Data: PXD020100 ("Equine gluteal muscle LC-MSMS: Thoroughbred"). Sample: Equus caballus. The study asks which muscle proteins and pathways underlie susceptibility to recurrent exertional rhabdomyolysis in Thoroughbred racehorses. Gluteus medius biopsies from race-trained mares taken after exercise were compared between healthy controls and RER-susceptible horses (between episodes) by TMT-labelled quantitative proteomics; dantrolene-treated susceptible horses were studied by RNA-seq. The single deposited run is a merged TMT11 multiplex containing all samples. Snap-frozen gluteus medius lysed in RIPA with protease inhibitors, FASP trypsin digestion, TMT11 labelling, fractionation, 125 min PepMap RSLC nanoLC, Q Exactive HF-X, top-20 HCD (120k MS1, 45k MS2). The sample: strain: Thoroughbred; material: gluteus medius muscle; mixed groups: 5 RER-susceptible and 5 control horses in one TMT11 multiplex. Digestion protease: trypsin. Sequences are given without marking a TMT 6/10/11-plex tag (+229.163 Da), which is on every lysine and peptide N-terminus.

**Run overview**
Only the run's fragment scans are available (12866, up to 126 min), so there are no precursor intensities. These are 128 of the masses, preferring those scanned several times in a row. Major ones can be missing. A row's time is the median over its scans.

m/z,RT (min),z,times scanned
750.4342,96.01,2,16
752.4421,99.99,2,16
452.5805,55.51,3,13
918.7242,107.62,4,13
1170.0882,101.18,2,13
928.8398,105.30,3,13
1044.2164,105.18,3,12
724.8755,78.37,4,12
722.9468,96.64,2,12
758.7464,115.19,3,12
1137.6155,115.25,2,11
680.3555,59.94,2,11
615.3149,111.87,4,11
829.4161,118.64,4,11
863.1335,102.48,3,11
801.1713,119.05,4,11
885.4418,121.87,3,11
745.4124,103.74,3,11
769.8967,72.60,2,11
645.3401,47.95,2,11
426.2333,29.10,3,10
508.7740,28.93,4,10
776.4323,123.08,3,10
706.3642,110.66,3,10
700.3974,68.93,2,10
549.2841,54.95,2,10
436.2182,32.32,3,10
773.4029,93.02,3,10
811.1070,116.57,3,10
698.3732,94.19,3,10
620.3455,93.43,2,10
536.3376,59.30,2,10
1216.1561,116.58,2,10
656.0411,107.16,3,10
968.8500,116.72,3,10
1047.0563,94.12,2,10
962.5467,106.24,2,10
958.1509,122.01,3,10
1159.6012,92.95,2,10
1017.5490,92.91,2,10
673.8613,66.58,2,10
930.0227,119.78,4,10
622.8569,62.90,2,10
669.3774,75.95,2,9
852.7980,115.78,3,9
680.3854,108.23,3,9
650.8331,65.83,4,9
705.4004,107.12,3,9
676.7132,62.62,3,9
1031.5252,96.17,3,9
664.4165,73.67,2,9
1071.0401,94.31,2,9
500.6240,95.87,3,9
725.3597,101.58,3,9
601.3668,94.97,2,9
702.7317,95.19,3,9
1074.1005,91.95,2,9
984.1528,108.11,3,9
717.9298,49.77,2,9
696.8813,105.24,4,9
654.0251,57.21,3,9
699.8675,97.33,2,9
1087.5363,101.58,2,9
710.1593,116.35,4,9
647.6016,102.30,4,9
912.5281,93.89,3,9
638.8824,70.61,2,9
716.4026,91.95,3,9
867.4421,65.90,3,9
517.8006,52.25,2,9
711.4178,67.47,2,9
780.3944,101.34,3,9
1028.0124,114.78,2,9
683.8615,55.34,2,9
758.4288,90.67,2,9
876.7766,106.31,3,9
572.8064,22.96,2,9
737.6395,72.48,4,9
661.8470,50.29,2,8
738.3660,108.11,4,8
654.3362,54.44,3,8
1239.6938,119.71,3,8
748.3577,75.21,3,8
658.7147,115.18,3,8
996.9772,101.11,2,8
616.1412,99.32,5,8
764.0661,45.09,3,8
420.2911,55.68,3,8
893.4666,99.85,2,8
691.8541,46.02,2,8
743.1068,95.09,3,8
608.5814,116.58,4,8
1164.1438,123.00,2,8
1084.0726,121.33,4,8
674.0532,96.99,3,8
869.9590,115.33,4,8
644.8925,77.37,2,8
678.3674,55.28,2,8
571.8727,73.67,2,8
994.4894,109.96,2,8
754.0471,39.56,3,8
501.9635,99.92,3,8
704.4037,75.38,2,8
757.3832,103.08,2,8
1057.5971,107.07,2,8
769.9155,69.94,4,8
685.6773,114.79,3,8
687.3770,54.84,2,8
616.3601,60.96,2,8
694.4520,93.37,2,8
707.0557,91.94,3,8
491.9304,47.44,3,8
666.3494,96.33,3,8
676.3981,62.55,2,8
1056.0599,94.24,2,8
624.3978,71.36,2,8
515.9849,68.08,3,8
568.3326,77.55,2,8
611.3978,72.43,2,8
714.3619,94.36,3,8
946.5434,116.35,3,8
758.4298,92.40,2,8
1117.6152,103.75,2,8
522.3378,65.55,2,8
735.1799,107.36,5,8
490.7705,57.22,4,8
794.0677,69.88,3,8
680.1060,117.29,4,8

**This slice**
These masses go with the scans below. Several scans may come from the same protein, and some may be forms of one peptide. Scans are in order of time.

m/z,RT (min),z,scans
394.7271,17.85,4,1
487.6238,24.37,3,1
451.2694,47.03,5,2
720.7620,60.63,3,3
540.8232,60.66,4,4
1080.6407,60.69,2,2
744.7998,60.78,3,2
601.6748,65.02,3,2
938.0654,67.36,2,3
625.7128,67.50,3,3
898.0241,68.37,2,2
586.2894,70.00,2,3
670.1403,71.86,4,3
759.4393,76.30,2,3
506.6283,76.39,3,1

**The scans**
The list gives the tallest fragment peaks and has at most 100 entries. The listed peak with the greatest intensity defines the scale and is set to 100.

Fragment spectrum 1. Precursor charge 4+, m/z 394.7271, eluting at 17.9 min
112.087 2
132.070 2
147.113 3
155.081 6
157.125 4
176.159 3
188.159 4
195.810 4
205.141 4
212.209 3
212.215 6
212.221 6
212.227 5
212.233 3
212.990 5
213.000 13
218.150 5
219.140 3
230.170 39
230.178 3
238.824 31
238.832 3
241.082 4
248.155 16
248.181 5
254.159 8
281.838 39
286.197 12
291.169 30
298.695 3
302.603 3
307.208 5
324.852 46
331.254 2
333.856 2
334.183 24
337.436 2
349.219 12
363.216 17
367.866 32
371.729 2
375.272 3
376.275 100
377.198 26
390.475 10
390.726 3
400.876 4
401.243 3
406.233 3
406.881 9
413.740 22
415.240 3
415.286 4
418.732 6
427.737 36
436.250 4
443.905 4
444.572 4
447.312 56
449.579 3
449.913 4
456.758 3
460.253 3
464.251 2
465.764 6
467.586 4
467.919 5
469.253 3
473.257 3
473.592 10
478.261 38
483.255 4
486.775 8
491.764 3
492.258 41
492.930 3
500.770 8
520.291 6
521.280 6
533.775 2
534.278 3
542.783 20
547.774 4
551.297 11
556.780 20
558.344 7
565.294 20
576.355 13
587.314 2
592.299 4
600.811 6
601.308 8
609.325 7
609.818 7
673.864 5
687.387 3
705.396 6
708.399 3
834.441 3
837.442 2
Peaks accounted for: 376.275: y1; 447.312: y2; 576.355: y3; 705.396: y4; 834.441: y5; 307.208: b3++; 205.141: b3+++; 371.729: b4++; 248.155: b4+++; 436.250: b5++; 291.169: b5+++; 500.770: b6++; 334.183: b6+++; 565.294: b7++; 377.198: b7+++; 600.811: b8++; 400.876: b8+++; 558.344: y3-H2O; 687.387: y4-H2O; 298.695: b3-NH3++; 363.216: b4-NH3++; 427.737: b5-NH3++; 491.764: b6-H2O++; 492.258: b6-NH3++; 556.780: b7-NH3++; 592.299: b8-NH3++; 112.087: immonium R-NH3; 230.170: tag ion; 601.308: b8++ isotope
Rank 1: ARREEEEAK
Chance of being right: 99%

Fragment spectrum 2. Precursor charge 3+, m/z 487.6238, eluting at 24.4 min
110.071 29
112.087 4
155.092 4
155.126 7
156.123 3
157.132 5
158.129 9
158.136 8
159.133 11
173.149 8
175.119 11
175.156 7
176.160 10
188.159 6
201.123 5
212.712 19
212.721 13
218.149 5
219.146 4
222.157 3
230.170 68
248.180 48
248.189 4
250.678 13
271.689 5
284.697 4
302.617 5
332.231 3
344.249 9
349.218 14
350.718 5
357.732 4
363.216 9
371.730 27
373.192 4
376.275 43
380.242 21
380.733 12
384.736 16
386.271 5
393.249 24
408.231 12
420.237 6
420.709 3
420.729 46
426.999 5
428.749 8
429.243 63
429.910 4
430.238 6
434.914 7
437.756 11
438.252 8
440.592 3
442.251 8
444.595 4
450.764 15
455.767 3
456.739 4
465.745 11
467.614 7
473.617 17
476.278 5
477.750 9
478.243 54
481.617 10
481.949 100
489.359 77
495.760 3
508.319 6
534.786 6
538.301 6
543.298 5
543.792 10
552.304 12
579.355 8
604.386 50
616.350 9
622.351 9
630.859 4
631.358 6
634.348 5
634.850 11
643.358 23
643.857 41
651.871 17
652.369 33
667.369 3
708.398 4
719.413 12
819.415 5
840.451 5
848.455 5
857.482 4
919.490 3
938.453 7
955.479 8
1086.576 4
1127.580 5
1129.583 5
Peaks accounted for: 376.275: y1; 489.359: y2; 604.386: y3; 719.413: y4; 848.455: y5; 919.490: y6; 538.301: y7++; 386.271: b1; 271.689: b2++; 371.730: b4++; 857.482: b5; 429.243: b5++; 543.298: b7++; 363.216: b4-NH3++; 840.451: b5-NH3; 420.237: b5-H2O++; 420.729: b5-NH3++; 955.479: b6-NH3; 477.750: b6-H2O++; 478.243: b6-NH3++; 534.786: b7-NH3++; 481.617: parent-H2O+++; 481.949: parent-NH3+++; 112.087: immonium R-NH3; 230.170: tag ion
Rank 1: RRAEDDLK
Chance of being right: 99%

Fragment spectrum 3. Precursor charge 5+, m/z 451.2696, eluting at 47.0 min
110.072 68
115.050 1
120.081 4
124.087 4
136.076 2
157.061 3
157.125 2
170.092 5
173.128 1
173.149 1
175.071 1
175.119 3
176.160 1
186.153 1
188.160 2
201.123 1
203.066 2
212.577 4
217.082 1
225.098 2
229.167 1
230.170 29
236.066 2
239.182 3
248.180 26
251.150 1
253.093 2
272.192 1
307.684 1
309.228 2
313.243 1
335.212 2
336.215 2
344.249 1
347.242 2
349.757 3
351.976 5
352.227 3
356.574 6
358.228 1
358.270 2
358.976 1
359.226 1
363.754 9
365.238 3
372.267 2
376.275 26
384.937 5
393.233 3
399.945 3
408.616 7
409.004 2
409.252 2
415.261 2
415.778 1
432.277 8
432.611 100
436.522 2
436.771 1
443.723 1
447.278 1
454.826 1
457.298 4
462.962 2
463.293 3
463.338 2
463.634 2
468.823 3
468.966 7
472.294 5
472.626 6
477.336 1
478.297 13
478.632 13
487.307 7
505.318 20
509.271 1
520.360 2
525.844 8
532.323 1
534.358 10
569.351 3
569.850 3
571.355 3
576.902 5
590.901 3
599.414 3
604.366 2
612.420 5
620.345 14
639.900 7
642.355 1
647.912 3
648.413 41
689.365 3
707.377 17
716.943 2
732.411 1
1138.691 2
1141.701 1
Peaks accounted for: 376.275: y1; 505.318: y2; 620.345: y3; 707.377: y4; 372.267: b2++; 477.336: b4++; 534.358: b5++; 356.574: b5+++; 590.901: b6++; 648.413: b7++; 432.611: b7+++; 716.943: b8++; 478.297: b8+++; 487.307: y2-H2O; 689.365: y4-H2O; 363.754: b2-NH3++; 468.823: b4-NH3++; 525.844: b5-NH3++; 639.900: b7-NH3++; 173.128: int LS-CO; 175.071: int SD-CO; 201.123: int LS; 203.066: int SD; 225.098: int DH-CO; 251.150: int HL; 253.093: int DH; 110.072: immonium H; 230.170: tag ion; 478.632: b8+++ isotope
Rank 1: RKPLNIDHLSDEK
Chance of being right: 99%

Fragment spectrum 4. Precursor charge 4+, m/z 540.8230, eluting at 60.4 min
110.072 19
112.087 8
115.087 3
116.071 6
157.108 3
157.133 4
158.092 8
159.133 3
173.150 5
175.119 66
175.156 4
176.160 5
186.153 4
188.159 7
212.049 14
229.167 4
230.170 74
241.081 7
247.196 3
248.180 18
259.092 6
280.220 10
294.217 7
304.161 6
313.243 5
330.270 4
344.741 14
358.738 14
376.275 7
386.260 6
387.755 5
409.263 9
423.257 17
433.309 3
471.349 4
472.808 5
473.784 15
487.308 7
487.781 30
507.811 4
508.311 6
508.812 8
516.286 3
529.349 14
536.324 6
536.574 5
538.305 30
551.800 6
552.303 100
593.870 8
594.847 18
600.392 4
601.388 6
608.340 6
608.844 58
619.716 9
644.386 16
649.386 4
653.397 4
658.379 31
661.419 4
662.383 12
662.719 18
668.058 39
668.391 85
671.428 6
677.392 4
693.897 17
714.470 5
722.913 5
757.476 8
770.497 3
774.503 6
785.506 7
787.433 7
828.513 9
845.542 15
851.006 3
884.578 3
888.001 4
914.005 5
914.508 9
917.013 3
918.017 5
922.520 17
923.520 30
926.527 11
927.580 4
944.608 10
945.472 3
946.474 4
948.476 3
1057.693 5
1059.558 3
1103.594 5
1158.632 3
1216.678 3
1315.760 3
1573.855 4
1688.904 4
Peaks accounted for: 175.119: y1; 304.161: y2; 661.419: y3; 774.503: y4; 387.755: y4++; 845.542: y5; 944.608: y6; 472.808: y6++; 1057.693: y7; 529.349: y7++; 593.870: y8++; 722.913: y10++; 1573.855: y11; 787.433: y11++; 294.217: b1++; 358.738: b2++; 423.257: b3++; 487.781: b4++; 1103.594: b5; 552.303: b5++; 1216.678: b6; 608.844: b6++; 1315.760: b7; 658.379: b7++; 693.897: b8++; 619.716: b10+++; 157.108: y1-H2O; 158.092: y1-NH3; 644.386: y3-NH3; 757.476: y4-NH3; 828.513: y5-NH3; 927.580: y6-NH3; 536.324: parent-H2O++++; 536.574: parent-NH3++++; 241.081: int EE-H2O; 259.092: int EE; 471.349: int LK; 487.308: int KE; 600.392: int LKE; 671.428: int ALKE; 112.087: immonium R-NH3; 230.170: tag ion
Rank 1: KEEEELVALKER
Chance of being right: 99%

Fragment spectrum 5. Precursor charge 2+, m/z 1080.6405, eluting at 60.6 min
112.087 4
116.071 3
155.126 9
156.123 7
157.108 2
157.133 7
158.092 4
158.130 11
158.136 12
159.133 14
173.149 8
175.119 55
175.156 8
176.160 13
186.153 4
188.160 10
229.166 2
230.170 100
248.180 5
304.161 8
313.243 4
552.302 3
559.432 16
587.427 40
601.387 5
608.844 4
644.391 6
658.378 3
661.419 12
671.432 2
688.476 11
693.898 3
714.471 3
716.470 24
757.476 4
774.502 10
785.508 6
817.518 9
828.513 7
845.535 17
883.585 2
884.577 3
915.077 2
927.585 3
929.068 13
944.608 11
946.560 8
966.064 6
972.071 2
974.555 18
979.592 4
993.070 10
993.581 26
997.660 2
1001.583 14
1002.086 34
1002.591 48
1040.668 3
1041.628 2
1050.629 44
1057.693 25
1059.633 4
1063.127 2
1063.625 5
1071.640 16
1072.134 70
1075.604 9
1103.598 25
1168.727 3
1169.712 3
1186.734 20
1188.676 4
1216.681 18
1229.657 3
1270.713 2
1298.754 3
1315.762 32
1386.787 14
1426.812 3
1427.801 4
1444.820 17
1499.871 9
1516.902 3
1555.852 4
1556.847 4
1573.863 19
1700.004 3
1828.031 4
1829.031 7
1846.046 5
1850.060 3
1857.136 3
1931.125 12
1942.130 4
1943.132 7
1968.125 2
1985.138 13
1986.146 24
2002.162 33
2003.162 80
Same neutral mass as scan 4, in a different charge state and at about the same time. Shared peaks include scan 4's y1, y2, y3, y4, y5, y6, y7 and y11.
Peaks accounted for: 175.119: y1; 304.161: y2; 661.419: y3; 774.502: y4; 845.535: y5; 944.608: y6; 1057.693: y7; 1186.734: y8; 1444.820: y10; 1573.863: y11; 587.427: b1; 716.470: b2; 974.555: b4; 1103.598: b5; 1216.681: b6; 608.844: b6++; 1315.762: b7; 658.378: b7++; 1386.787: b8; 693.898: b8++; 1499.871: b9; 1857.136: b10; 929.068: b10++; 993.581: b11++; 157.108: y1-H2O; 158.092: y1-NH3; 644.391: y3-NH3; 757.476: y4-NH3; 828.513: y5-NH3; 927.585: y6-NH3; 1040.668: y7-NH3; 1168.727: y8-H2O; 1169.712: y8-NH3; 1298.754: y9-NH3; 1426.812: y10-H2O; 1427.801: y10-NH3; 1555.852: y11-H2O; 1556.847: y11-NH3; 559.432: a1; 688.476: a2; 817.518: a3; 946.560: a4; 1075.604: a5; 1071.640: parent-H2O++; 1072.134: parent-NH3++; 671.432: int ALKE; 112.087: immonium R-NH3; 230.170: tag ion
Rank 1: KEEEELVALKER
Chance of being right: 99%

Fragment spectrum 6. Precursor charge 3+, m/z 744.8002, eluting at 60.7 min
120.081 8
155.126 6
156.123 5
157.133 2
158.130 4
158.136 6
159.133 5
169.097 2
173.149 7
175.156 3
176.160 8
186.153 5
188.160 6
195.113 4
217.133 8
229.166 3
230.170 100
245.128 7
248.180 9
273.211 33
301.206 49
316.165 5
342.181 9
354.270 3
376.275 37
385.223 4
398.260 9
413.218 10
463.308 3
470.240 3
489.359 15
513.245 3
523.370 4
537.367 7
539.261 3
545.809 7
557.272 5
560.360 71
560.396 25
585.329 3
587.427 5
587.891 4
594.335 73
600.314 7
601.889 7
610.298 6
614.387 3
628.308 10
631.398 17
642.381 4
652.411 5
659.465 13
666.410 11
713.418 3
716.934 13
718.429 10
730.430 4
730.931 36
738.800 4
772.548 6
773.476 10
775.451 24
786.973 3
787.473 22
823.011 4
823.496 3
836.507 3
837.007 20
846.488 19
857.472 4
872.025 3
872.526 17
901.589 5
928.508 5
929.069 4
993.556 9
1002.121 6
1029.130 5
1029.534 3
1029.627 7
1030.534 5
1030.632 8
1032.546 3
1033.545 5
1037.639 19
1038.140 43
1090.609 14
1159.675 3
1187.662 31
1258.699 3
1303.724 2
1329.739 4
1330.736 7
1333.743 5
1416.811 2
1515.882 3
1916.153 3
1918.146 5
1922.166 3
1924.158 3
Peaks accounted for: 376.275: y1; 489.359: y2; 560.396: y3; 659.465: y4; 772.548: y5; 901.589: y6; 1030.632: y7; 1159.675: y8; 823.496: y10++; 587.427: b1; 537.367: b3++; 601.889: b4++; 666.410: b5++; 730.931: b6++; 787.473: b7++; 837.007: b8++; 872.526: b9++; 929.069: b10++; 738.800: parent-H2O+++; 230.170: tag ion
Rank 1: KKEEEELVALK
Chance of being right: 99%
Apparently also in the isolation window: APPFAGSAPSK (2+, m/z 744.43): 398.260: b2; 463.308: y2; 560.360: y3; 631.398: y4; 642.381: b4; 713.418: b5; 718.429: y5; 775.451: y6; 846.488: y7; 857.472: b7; 928.508: b8; 993.556: y8; 1090.609: y9; 1187.662: y10

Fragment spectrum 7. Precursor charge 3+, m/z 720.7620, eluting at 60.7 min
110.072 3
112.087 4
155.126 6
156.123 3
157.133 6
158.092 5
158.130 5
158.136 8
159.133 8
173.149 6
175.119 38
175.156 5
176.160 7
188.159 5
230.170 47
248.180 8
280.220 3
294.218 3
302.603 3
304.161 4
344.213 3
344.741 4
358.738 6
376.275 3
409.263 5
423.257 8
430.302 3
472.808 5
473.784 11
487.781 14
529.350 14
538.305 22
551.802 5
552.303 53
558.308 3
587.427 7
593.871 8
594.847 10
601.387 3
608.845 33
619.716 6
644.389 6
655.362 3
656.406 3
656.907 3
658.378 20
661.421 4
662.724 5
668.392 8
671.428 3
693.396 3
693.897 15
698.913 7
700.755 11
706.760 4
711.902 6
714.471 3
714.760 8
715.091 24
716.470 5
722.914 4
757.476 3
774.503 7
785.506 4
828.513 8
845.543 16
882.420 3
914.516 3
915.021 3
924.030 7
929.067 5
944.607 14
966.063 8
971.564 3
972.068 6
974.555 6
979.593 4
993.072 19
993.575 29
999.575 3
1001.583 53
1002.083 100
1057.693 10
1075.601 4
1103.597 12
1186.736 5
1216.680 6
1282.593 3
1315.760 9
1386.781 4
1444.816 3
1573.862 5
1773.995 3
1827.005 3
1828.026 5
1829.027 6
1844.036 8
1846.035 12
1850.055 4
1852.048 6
Same neutral mass as scan 4, in a different charge state and at about the same time. The peaks in common include that scan's y5, y6, y6++, y7, y7++, y8++, y10++ and y11.
Peaks accounted for: 175.119: y1; 304.161: y2; 661.421: y3; 774.503: y4; 845.543: y5; 944.607: y6; 472.808: y6++; 1057.693: y7; 529.350: y7++; 1186.736: y8; 593.871: y8++; 1444.816: y10; 722.914: y10++; 1573.862: y11; 587.427: b1; 294.218: b1++; 716.470: b2; 358.738: b2++; 423.257: b3++; 974.555: b4; 487.781: b4++; 1103.597: b5; 552.303: b5++; 1216.680: b6; 608.845: b6++; 1315.760: b7; 658.378: b7++; 1386.781: b8; 693.897: b8++; 929.067: b10++; 158.092: y1-NH3; 644.389: y3-NH3; 757.476: y4-NH3; 828.513: y5-NH3; 1075.601: a5; 714.760: parent-H2O+++; 715.091: parent-NH3+++; 671.428: int ALKE; 112.087: immonium R-NH3; 230.170: tag ion
Rank 1: KEEEELVALKER
Chance of being right: 99%

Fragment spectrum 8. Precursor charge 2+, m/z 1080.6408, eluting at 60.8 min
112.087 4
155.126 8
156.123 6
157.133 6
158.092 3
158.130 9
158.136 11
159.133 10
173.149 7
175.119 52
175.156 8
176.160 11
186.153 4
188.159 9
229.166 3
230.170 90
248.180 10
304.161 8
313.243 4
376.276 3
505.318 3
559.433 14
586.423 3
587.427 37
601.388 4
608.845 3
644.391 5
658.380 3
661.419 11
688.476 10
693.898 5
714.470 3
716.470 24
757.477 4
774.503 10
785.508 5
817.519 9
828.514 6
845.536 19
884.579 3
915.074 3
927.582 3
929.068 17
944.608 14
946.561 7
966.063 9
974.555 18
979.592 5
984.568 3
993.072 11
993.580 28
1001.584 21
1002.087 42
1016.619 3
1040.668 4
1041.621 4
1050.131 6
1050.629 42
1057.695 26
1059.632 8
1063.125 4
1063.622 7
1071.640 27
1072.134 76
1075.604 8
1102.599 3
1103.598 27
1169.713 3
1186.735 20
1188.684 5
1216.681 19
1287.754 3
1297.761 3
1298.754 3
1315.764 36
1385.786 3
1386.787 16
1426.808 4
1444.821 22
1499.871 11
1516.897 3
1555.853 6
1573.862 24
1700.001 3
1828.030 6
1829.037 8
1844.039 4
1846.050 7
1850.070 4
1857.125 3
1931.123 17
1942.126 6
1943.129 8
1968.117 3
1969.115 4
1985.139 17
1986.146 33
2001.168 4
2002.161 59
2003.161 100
The same precursor as scan 5 and at about the same time. Shared peaks include that scan's y3, y4, y5, y6, y7, y8, y10 and y11.
Peaks accounted for: 175.119: y1; 304.161: y2; 661.419: y3; 774.503: y4; 845.536: y5; 944.608: y6; 1057.695: y7; 1186.735: y8; 1444.821: y10; 1573.862: y11; 587.427: b1; 716.470: b2; 974.555: b4; 1103.598: b5; 1216.681: b6; 608.845: b6++; 658.380: b7++; 1386.787: b8; 693.898: b8++; 1499.871: b9; 1857.125: b10; 929.068: b10++; 993.580: b11++; 158.092: y1-NH3; 644.391: y3-NH3; 757.477: y4-NH3; 828.514: y5-NH3; 927.582: y6-NH3; 1040.668: y7-NH3; 1169.713: y8-NH3; 1298.754: y9-NH3; 1426.808: y10-H2O; 1555.853: y11-H2O; 559.433: a1; 688.476: a2; 817.519: a3; 946.561: a4; 1075.604: a5; 1188.684: a6; 1071.640: parent-H2O++; 1072.134: parent-NH3++; 112.087: immonium R-NH3; 230.170: tag ion
Rank 1: KEEEELVALKER
Chance of being right: 99%

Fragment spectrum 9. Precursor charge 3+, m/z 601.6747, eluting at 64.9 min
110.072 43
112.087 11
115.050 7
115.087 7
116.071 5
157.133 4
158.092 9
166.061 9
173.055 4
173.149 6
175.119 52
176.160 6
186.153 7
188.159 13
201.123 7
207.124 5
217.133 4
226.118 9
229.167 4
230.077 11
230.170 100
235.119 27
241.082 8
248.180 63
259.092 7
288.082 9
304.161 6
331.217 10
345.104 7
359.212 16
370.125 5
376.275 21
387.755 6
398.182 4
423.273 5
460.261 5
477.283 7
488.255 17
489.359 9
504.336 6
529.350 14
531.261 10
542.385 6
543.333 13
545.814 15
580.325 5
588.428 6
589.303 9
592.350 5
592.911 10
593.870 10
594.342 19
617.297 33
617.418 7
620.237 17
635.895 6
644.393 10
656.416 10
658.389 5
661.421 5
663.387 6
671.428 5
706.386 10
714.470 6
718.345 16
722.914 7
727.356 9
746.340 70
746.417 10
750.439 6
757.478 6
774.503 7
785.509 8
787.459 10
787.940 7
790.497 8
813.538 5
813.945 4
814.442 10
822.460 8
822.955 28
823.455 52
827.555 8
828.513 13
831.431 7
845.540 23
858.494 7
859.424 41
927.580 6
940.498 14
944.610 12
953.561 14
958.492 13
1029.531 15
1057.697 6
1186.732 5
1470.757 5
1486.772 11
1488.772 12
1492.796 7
Relative to scan 4, this peptide measures about 357.26 Da lighter. Recurring here: scan 4's y4, y4++, y5, y6, y7, y7++, y8++ and y10++. Shifted by that mass: scan 4's b5 to 746.340 (b4 here), b6 to 859.424 (b5 here), b7 to 958.492 (b6 here).
Peaks accounted for: 175.119: y1; 304.161: y2; 661.421: y3; 331.217: y3++; 774.503: y4; 387.755: y4++; 845.540: y5; 423.273: y5++; 944.610: y6; 1057.697: y7; 529.350: y7++; 1186.732: y8; 593.870: y8++; 658.389: y9++; 722.914: y10++; 359.212: b1; 488.255: b2; 617.297: b3; 746.340: b4; 859.424: b5; 958.492: b6; 1029.531: b7; 750.439: b9++; 158.092: y1-NH3; 644.393: y3-NH3; 757.478: y4-NH3; 828.513: y5-NH3; 927.580: y6-NH3; 460.261: a2; 589.303: a3; 718.345: a4; 831.431: a5; 542.385: int ALK; 671.428: int ALKE; 112.087: immonium R-NH3; 230.170: tag ion
Rank 1: EEEELVALKER
Chance of being right: 99%

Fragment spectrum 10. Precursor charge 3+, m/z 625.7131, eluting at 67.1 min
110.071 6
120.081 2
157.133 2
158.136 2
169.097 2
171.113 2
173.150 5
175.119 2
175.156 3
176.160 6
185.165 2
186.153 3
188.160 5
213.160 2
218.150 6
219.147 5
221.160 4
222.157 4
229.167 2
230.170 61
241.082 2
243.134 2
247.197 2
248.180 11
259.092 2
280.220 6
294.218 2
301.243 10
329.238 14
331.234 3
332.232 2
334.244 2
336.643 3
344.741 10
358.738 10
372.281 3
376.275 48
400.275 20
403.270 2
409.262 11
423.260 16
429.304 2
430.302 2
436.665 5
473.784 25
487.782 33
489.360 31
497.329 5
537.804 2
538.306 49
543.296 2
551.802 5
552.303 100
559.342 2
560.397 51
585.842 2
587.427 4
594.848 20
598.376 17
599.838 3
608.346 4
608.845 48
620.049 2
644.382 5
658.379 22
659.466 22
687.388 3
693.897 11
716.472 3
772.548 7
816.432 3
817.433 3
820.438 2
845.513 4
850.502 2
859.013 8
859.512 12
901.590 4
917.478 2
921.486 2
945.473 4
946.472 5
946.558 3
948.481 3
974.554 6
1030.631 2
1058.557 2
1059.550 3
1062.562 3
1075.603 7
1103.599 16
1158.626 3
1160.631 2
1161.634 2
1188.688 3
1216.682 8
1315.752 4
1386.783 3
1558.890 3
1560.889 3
Compared with scan 4, this peptide measures about 285.15 Da lighter. The peaks in common include scan 4's b4++, b5, b5++, b6, b6++, b7, b7++ and b8++. Shifted by that mass: scan 4's y3 to 376.275 (y1 here), y4 to 489.360 (y2 here), y5 to 560.397 (y3 here), y6 to 659.466 (y4 here), y7 to 772.548 (y5 here).
Peaks accounted for: 376.275: y1; 489.360: y2; 560.397: y3; 659.466: y4; 772.548: y5; 901.590: y6; 1030.631: y7; 587.427: b1; 294.218: b1++; 716.472: b2; 358.738: b2++; 845.513: b3; 423.260: b3++; 974.554: b4; 487.782: b4++; 1103.599: b5; 552.303: b5++; 1216.682: b6; 608.845: b6++; 1315.752: b7; 658.379: b7++; 1386.783: b8; 693.897: b8++; 543.296: b5-H2O++; 599.838: b6-H2O++; 946.558: a4; 1075.603: a5; 1188.688: a6; 620.049: parent-NH3+++; 171.113: int VA; 185.165: int LV-CO; 213.160: int LV; 241.082: int EE-H2O; 243.134: int EL; 259.092: int EE; 230.170: tag ion
Rank 1: KEEEELVALK
Chance of being right: 99%

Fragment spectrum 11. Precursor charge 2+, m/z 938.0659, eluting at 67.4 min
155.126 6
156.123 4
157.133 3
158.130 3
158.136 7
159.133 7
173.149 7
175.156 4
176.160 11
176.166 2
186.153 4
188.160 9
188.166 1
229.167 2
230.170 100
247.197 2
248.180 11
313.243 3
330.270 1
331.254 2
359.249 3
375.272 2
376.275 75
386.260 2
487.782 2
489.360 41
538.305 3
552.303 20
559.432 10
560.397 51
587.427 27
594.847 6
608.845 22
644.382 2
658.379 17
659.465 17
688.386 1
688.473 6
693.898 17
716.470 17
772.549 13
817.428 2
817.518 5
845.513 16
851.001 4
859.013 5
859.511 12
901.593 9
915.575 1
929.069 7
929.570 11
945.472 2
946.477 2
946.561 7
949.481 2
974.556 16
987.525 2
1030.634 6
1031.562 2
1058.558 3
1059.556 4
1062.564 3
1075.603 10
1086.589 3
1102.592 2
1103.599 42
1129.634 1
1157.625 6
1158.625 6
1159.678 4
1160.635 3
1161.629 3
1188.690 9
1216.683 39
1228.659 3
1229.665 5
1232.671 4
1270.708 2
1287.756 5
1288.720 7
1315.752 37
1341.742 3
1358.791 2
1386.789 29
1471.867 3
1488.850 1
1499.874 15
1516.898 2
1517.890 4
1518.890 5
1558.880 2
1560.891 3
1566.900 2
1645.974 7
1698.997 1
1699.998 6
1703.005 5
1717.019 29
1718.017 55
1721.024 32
The same neutral mass as scan 10, in a different charge state and at about the same time. Shared peaks include that scan's b8++, y1, y2, y3, y4, y5, y6 and y7.
Peaks accounted for: 376.275: y1; 489.360: y2; 560.397: y3; 659.465: y4; 772.549: y5; 901.593: y6; 1030.634: y7; 1159.678: y8; 1288.720: y9; 587.427: b1; 716.470: b2; 845.513: b3; 974.556: b4; 1103.599: b5; 552.303: b5++; 1216.683: b6; 608.845: b6++; 1315.752: b7; 658.379: b7++; 1386.789: b8; 693.898: b8++; 1499.874: b9; 359.249: y1-NH3; 1270.708: y9-H2O; 559.432: a1; 688.473: a2; 817.518: a3; 946.561: a4; 1075.603: a5; 1188.690: a6; 1287.756: a7; 1358.791: a8; 929.069: parent-H2O++; 230.170: tag ion; 929.570: parent-H2O++ isotope
Rank 1: KEEEELVALK
Chance of being right: 99%

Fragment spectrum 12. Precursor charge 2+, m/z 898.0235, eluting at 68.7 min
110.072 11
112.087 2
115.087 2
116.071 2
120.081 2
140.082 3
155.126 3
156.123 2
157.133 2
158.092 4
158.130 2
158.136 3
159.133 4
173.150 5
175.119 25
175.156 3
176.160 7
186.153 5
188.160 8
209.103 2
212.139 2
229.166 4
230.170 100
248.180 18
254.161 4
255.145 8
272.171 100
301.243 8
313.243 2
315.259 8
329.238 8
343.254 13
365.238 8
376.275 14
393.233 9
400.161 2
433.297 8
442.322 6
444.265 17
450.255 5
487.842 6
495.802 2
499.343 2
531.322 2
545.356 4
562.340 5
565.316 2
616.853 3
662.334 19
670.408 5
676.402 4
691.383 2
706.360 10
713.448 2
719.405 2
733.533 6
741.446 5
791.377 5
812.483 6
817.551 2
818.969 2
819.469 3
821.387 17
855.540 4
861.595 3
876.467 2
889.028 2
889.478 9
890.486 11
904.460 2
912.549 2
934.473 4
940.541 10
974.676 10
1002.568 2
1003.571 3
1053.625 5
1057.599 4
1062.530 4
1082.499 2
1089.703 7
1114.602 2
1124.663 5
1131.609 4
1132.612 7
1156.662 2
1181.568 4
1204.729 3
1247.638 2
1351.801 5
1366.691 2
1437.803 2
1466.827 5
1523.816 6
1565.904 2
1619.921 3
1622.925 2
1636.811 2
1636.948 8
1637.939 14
Peaks accounted for: 376.275: y1; 733.533: y2; 861.595: y3; 974.676: y4; 487.842: y4++; 1089.703: y5; 545.356: y5++; 1204.729: y6; 1351.801: y7; 676.402: y7++; 1466.827: y8; 329.238: b1; 444.265: b2; 706.360: b4; 821.387: b5; 934.473: b6; 1062.530: b7; 301.243: a1; 889.028: parent-H2O++; 120.081: immonium F; 230.170: tag ion
Rank 1: VDFDDIQKK
Chance of being right: 99%

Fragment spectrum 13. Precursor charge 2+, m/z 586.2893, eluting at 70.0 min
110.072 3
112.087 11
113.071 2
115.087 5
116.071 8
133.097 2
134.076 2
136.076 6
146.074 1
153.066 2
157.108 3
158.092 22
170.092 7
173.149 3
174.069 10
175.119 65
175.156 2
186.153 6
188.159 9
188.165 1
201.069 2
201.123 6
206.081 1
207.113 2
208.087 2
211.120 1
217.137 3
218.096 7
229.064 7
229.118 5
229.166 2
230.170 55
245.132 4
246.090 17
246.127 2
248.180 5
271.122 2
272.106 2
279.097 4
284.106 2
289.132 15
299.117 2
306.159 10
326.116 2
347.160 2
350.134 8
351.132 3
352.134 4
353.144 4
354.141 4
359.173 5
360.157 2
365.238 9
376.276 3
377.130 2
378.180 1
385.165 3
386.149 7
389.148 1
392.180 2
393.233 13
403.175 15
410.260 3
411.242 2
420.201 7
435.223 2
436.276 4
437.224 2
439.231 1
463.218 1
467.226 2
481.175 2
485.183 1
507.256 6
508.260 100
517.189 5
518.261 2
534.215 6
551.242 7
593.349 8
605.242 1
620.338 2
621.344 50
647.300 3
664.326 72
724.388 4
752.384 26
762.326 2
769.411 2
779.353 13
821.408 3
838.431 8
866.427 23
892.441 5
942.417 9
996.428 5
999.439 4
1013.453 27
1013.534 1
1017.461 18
Peaks accounted for: 175.119: y1; 306.159: y2; 420.201: y3; 551.242: y4; 664.326: y5; 779.353: y6; 393.233: b1; 508.260: b2; 621.344: b3; 752.384: b4; 866.427: b5; 157.108: y1-H2O; 158.092: y1-NH3; 289.132: y2-NH3; 403.175: y3-NH3; 534.215: y4-NH3; 647.300: y5-NH3; 762.326: y6-NH3; 365.238: a1; 593.349: a3; 724.388: a4; 838.431: a5; 201.123: int DI-CO; 217.137: int IM-CO; 218.096: int MN-CO; 229.118: int DI; 245.132: int IM; 246.090: int MN; 359.173: int IMN; 360.157: int DIM; 377.130: int MNM; 112.087: immonium R-NH3; 136.076: immonium Y; 230.170: tag ion
Rank 1: YDIMNMR
Chance of being right: 99%

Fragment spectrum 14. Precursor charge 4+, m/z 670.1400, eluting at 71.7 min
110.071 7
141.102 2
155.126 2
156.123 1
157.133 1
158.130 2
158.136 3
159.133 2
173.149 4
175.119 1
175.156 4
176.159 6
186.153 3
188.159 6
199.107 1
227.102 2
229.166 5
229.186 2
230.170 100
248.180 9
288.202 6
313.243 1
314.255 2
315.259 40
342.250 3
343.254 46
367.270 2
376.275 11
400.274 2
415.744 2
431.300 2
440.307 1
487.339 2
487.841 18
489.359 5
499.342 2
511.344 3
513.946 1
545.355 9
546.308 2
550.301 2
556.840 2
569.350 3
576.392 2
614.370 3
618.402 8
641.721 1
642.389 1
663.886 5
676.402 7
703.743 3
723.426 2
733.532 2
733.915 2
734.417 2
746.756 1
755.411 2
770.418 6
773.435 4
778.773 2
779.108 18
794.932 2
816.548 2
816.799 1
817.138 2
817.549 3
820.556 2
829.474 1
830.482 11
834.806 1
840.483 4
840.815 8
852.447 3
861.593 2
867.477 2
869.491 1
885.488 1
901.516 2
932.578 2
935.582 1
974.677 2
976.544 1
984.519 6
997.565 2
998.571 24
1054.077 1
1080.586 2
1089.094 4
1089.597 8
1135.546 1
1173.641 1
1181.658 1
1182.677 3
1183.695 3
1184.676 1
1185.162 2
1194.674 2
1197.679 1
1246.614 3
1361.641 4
Relative to scan 12, this peptide measures about 882.50 Da heavier. Shared peaks include that scan's y1, y2, y3, y4, y4++, y5++ and y7++.
Peaks accounted for: 376.275: y1; 733.532: y2; 367.270: y2++; 861.593: y3; 431.300: y3++; 974.677: y4; 487.841: y4++; 545.355: y5++; 676.402: y7++; 733.915: y8++; 641.721: y10+++; 703.743: y12+++; 746.756: y13+++; 779.108: y14+++; 343.254: b1; 440.307: b2; 569.350: b3; 755.411: b5; 556.840: b6++; 663.886: b8++; 794.932: b10++; 852.447: b11++; 315.259: a1; 770.418: int PEGEK; 869.491: int PEGEKV; 230.170: tag ion; 734.417: y8++ isotope
Rank 1: IPEGEKVDFDDIQKK
Chance of being right: 99%
Apparently also in the isolation window: LPAPDEKI (2+, m/z 670.91): 489.359: y2; 511.344: b3; 618.402: y3; 723.426: b5; 830.482: y5; 901.516: y6; 998.571: y7

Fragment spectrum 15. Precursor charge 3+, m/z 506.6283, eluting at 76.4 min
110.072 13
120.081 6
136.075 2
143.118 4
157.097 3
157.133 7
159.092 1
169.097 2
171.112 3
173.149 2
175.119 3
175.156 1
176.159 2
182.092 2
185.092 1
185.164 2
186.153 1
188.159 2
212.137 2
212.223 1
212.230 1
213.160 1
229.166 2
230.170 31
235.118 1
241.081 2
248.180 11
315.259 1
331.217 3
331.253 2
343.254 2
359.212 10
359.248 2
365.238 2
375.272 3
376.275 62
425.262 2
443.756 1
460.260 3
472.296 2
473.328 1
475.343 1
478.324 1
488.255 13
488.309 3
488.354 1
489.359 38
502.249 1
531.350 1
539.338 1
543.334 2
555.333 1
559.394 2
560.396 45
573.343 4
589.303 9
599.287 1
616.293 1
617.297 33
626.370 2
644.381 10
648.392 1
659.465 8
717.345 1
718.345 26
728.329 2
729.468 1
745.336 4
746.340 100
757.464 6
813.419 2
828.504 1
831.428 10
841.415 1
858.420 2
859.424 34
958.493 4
Against scan 9, the neutral mass is about 285.14 Da lighter. Recurring here: that scan's b1, b2, b3, b4, b5 and b6. Moved by the same mass: that scan's y3 to 376.275 (y1 here), y4 to 489.359 (y2 here), y5 to 560.396 (y3 here), y6 to 659.465 (y4 here).
Peaks accounted for: 376.275: y1; 489.359: y2; 560.396: y3; 659.465: y4; 359.212: b1; 488.255: b2; 617.297: b3; 746.340: b4; 859.424: b5; 958.493: b6; 359.248: y1-NH3; 599.287: b3-H2O; 728.329: b4-H2O; 841.415: b5-H2O; 331.217: a1; 460.260: a2; 589.303: a3; 718.345: a4; 831.428: a5; 143.118: int VA-CO; 171.112: int VA; 185.164: int LV-CO; 213.160: int LV; 230.170: tag ion
Rank 1: EEEELVALK
Chance of being right: 99%

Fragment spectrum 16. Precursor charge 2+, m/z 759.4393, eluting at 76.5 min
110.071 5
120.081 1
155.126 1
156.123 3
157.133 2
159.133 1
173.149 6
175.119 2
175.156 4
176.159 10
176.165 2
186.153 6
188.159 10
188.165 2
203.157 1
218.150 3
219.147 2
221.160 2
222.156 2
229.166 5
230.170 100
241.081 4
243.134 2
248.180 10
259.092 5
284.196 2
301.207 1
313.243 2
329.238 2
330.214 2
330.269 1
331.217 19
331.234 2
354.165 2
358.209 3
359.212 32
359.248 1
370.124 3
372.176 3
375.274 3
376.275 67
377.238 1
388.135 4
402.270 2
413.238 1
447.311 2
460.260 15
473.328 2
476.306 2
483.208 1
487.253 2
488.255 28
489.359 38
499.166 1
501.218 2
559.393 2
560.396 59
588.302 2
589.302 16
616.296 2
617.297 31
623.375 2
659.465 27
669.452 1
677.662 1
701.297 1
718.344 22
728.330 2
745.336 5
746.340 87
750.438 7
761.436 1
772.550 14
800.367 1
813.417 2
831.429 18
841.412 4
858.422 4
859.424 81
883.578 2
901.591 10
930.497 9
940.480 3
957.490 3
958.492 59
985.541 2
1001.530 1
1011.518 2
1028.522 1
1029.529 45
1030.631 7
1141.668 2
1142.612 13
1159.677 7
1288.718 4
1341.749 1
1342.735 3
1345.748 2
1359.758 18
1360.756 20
Same neutral mass as scan 15, in a different charge state and at about the same time. Shared peaks include that scan's b3, b4, b5, b6, y1, y2, y3 and y4.
Peaks accounted for: 376.275: y1; 489.359: y2; 560.396: y3; 659.465: y4; 772.550: y5; 901.591: y6; 1030.631: y7; 1159.677: y8; 359.212: b1; 488.255: b2; 617.297: b3; 746.340: b4; 859.424: b5; 958.492: b6; 1029.529: b7; 1142.612: b8; 359.248: y1-NH3; 883.578: y6-H2O; 1141.668: y8-H2O; 728.330: b4-H2O; 841.412: b5-H2O; 940.480: b6-H2O; 1011.518: b7-H2O; 331.217: a1; 460.260: a2; 589.302: a3; 718.344: a4; 831.429: a5; 930.497: a6; 1001.530: a7; 750.438: parent-H2O++; 241.081: int EE-H2O; 243.134: int EL; 259.092: int EE; 284.196: int LVA; 354.165: int EEL-H2O; 370.124: int EEE-H2O; 372.176: int EEL; 388.135: int EEE; 413.238: int ELVA; 501.218: int EEEL; 230.170: tag ion
Rank 1: EEEELVALK
Chance of being right: 99%

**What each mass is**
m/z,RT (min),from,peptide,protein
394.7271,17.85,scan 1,ARREEEEAK,"Troponin T, fast skeletal muscle (A0A9L0RRA7)"
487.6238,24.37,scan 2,RRAEDDLK,"Troponin T, fast skeletal muscle (A0A9L0RRA7)"
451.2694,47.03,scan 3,RKPLNIDHLSDEK,"Troponin T, fast skeletal muscle (A0A9L0RRA7)"
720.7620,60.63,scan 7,KEEEELVALKER,"Troponin T, fast skeletal muscle (A0A9L0RRA7)"
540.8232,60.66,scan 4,KEEEELVALKER,"Troponin T, fast skeletal muscle (A0A9L0RRA7)"
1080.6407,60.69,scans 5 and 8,KEEEELVALKER,"Troponin T, fast skeletal muscle (A0A9L0RRA7)"
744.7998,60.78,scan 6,KKEEEELVALK,"Troponin T, fast skeletal muscle (A0A9L0RRA7)"
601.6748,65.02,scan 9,EEEELVALKER,"Troponin T, fast skeletal muscle (A0A9L0RRA7)"
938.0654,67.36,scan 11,KEEEELVALK,"Troponin T, fast skeletal muscle (A0A9L0RRA7)"
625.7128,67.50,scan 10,KEEEELVALK,"Troponin T, fast skeletal muscle (A0A9L0RRA7)"
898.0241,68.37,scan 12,VDFDDIQKK,"Troponin T, fast skeletal muscle (A0A9L0RRA7)"
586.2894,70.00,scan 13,YDIMNMR,"a variant or close relative of Troponin T, fast skeletal muscle (A0A9L0RRA7)"
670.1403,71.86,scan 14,IPEGEKVDFDDIQKK,"Troponin T, fast skeletal muscle (A0A9L0RRA7)"
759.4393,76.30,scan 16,EEEELVALK,"Troponin T, fast skeletal muscle (A0A9L0RRA7)"
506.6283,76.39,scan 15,EEEELVALK,"Troponin T, fast skeletal muscle (A0A9L0RRA7)"

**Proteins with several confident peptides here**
- Scans 1, 2, 3, 4, 5, 6, 7, 8, 9, 10, 11, 12, 13, 14, 15 and 16: 11 peptides of Troponin T, fast skeletal muscle (A0A9L0RRA7) or of its close relatives.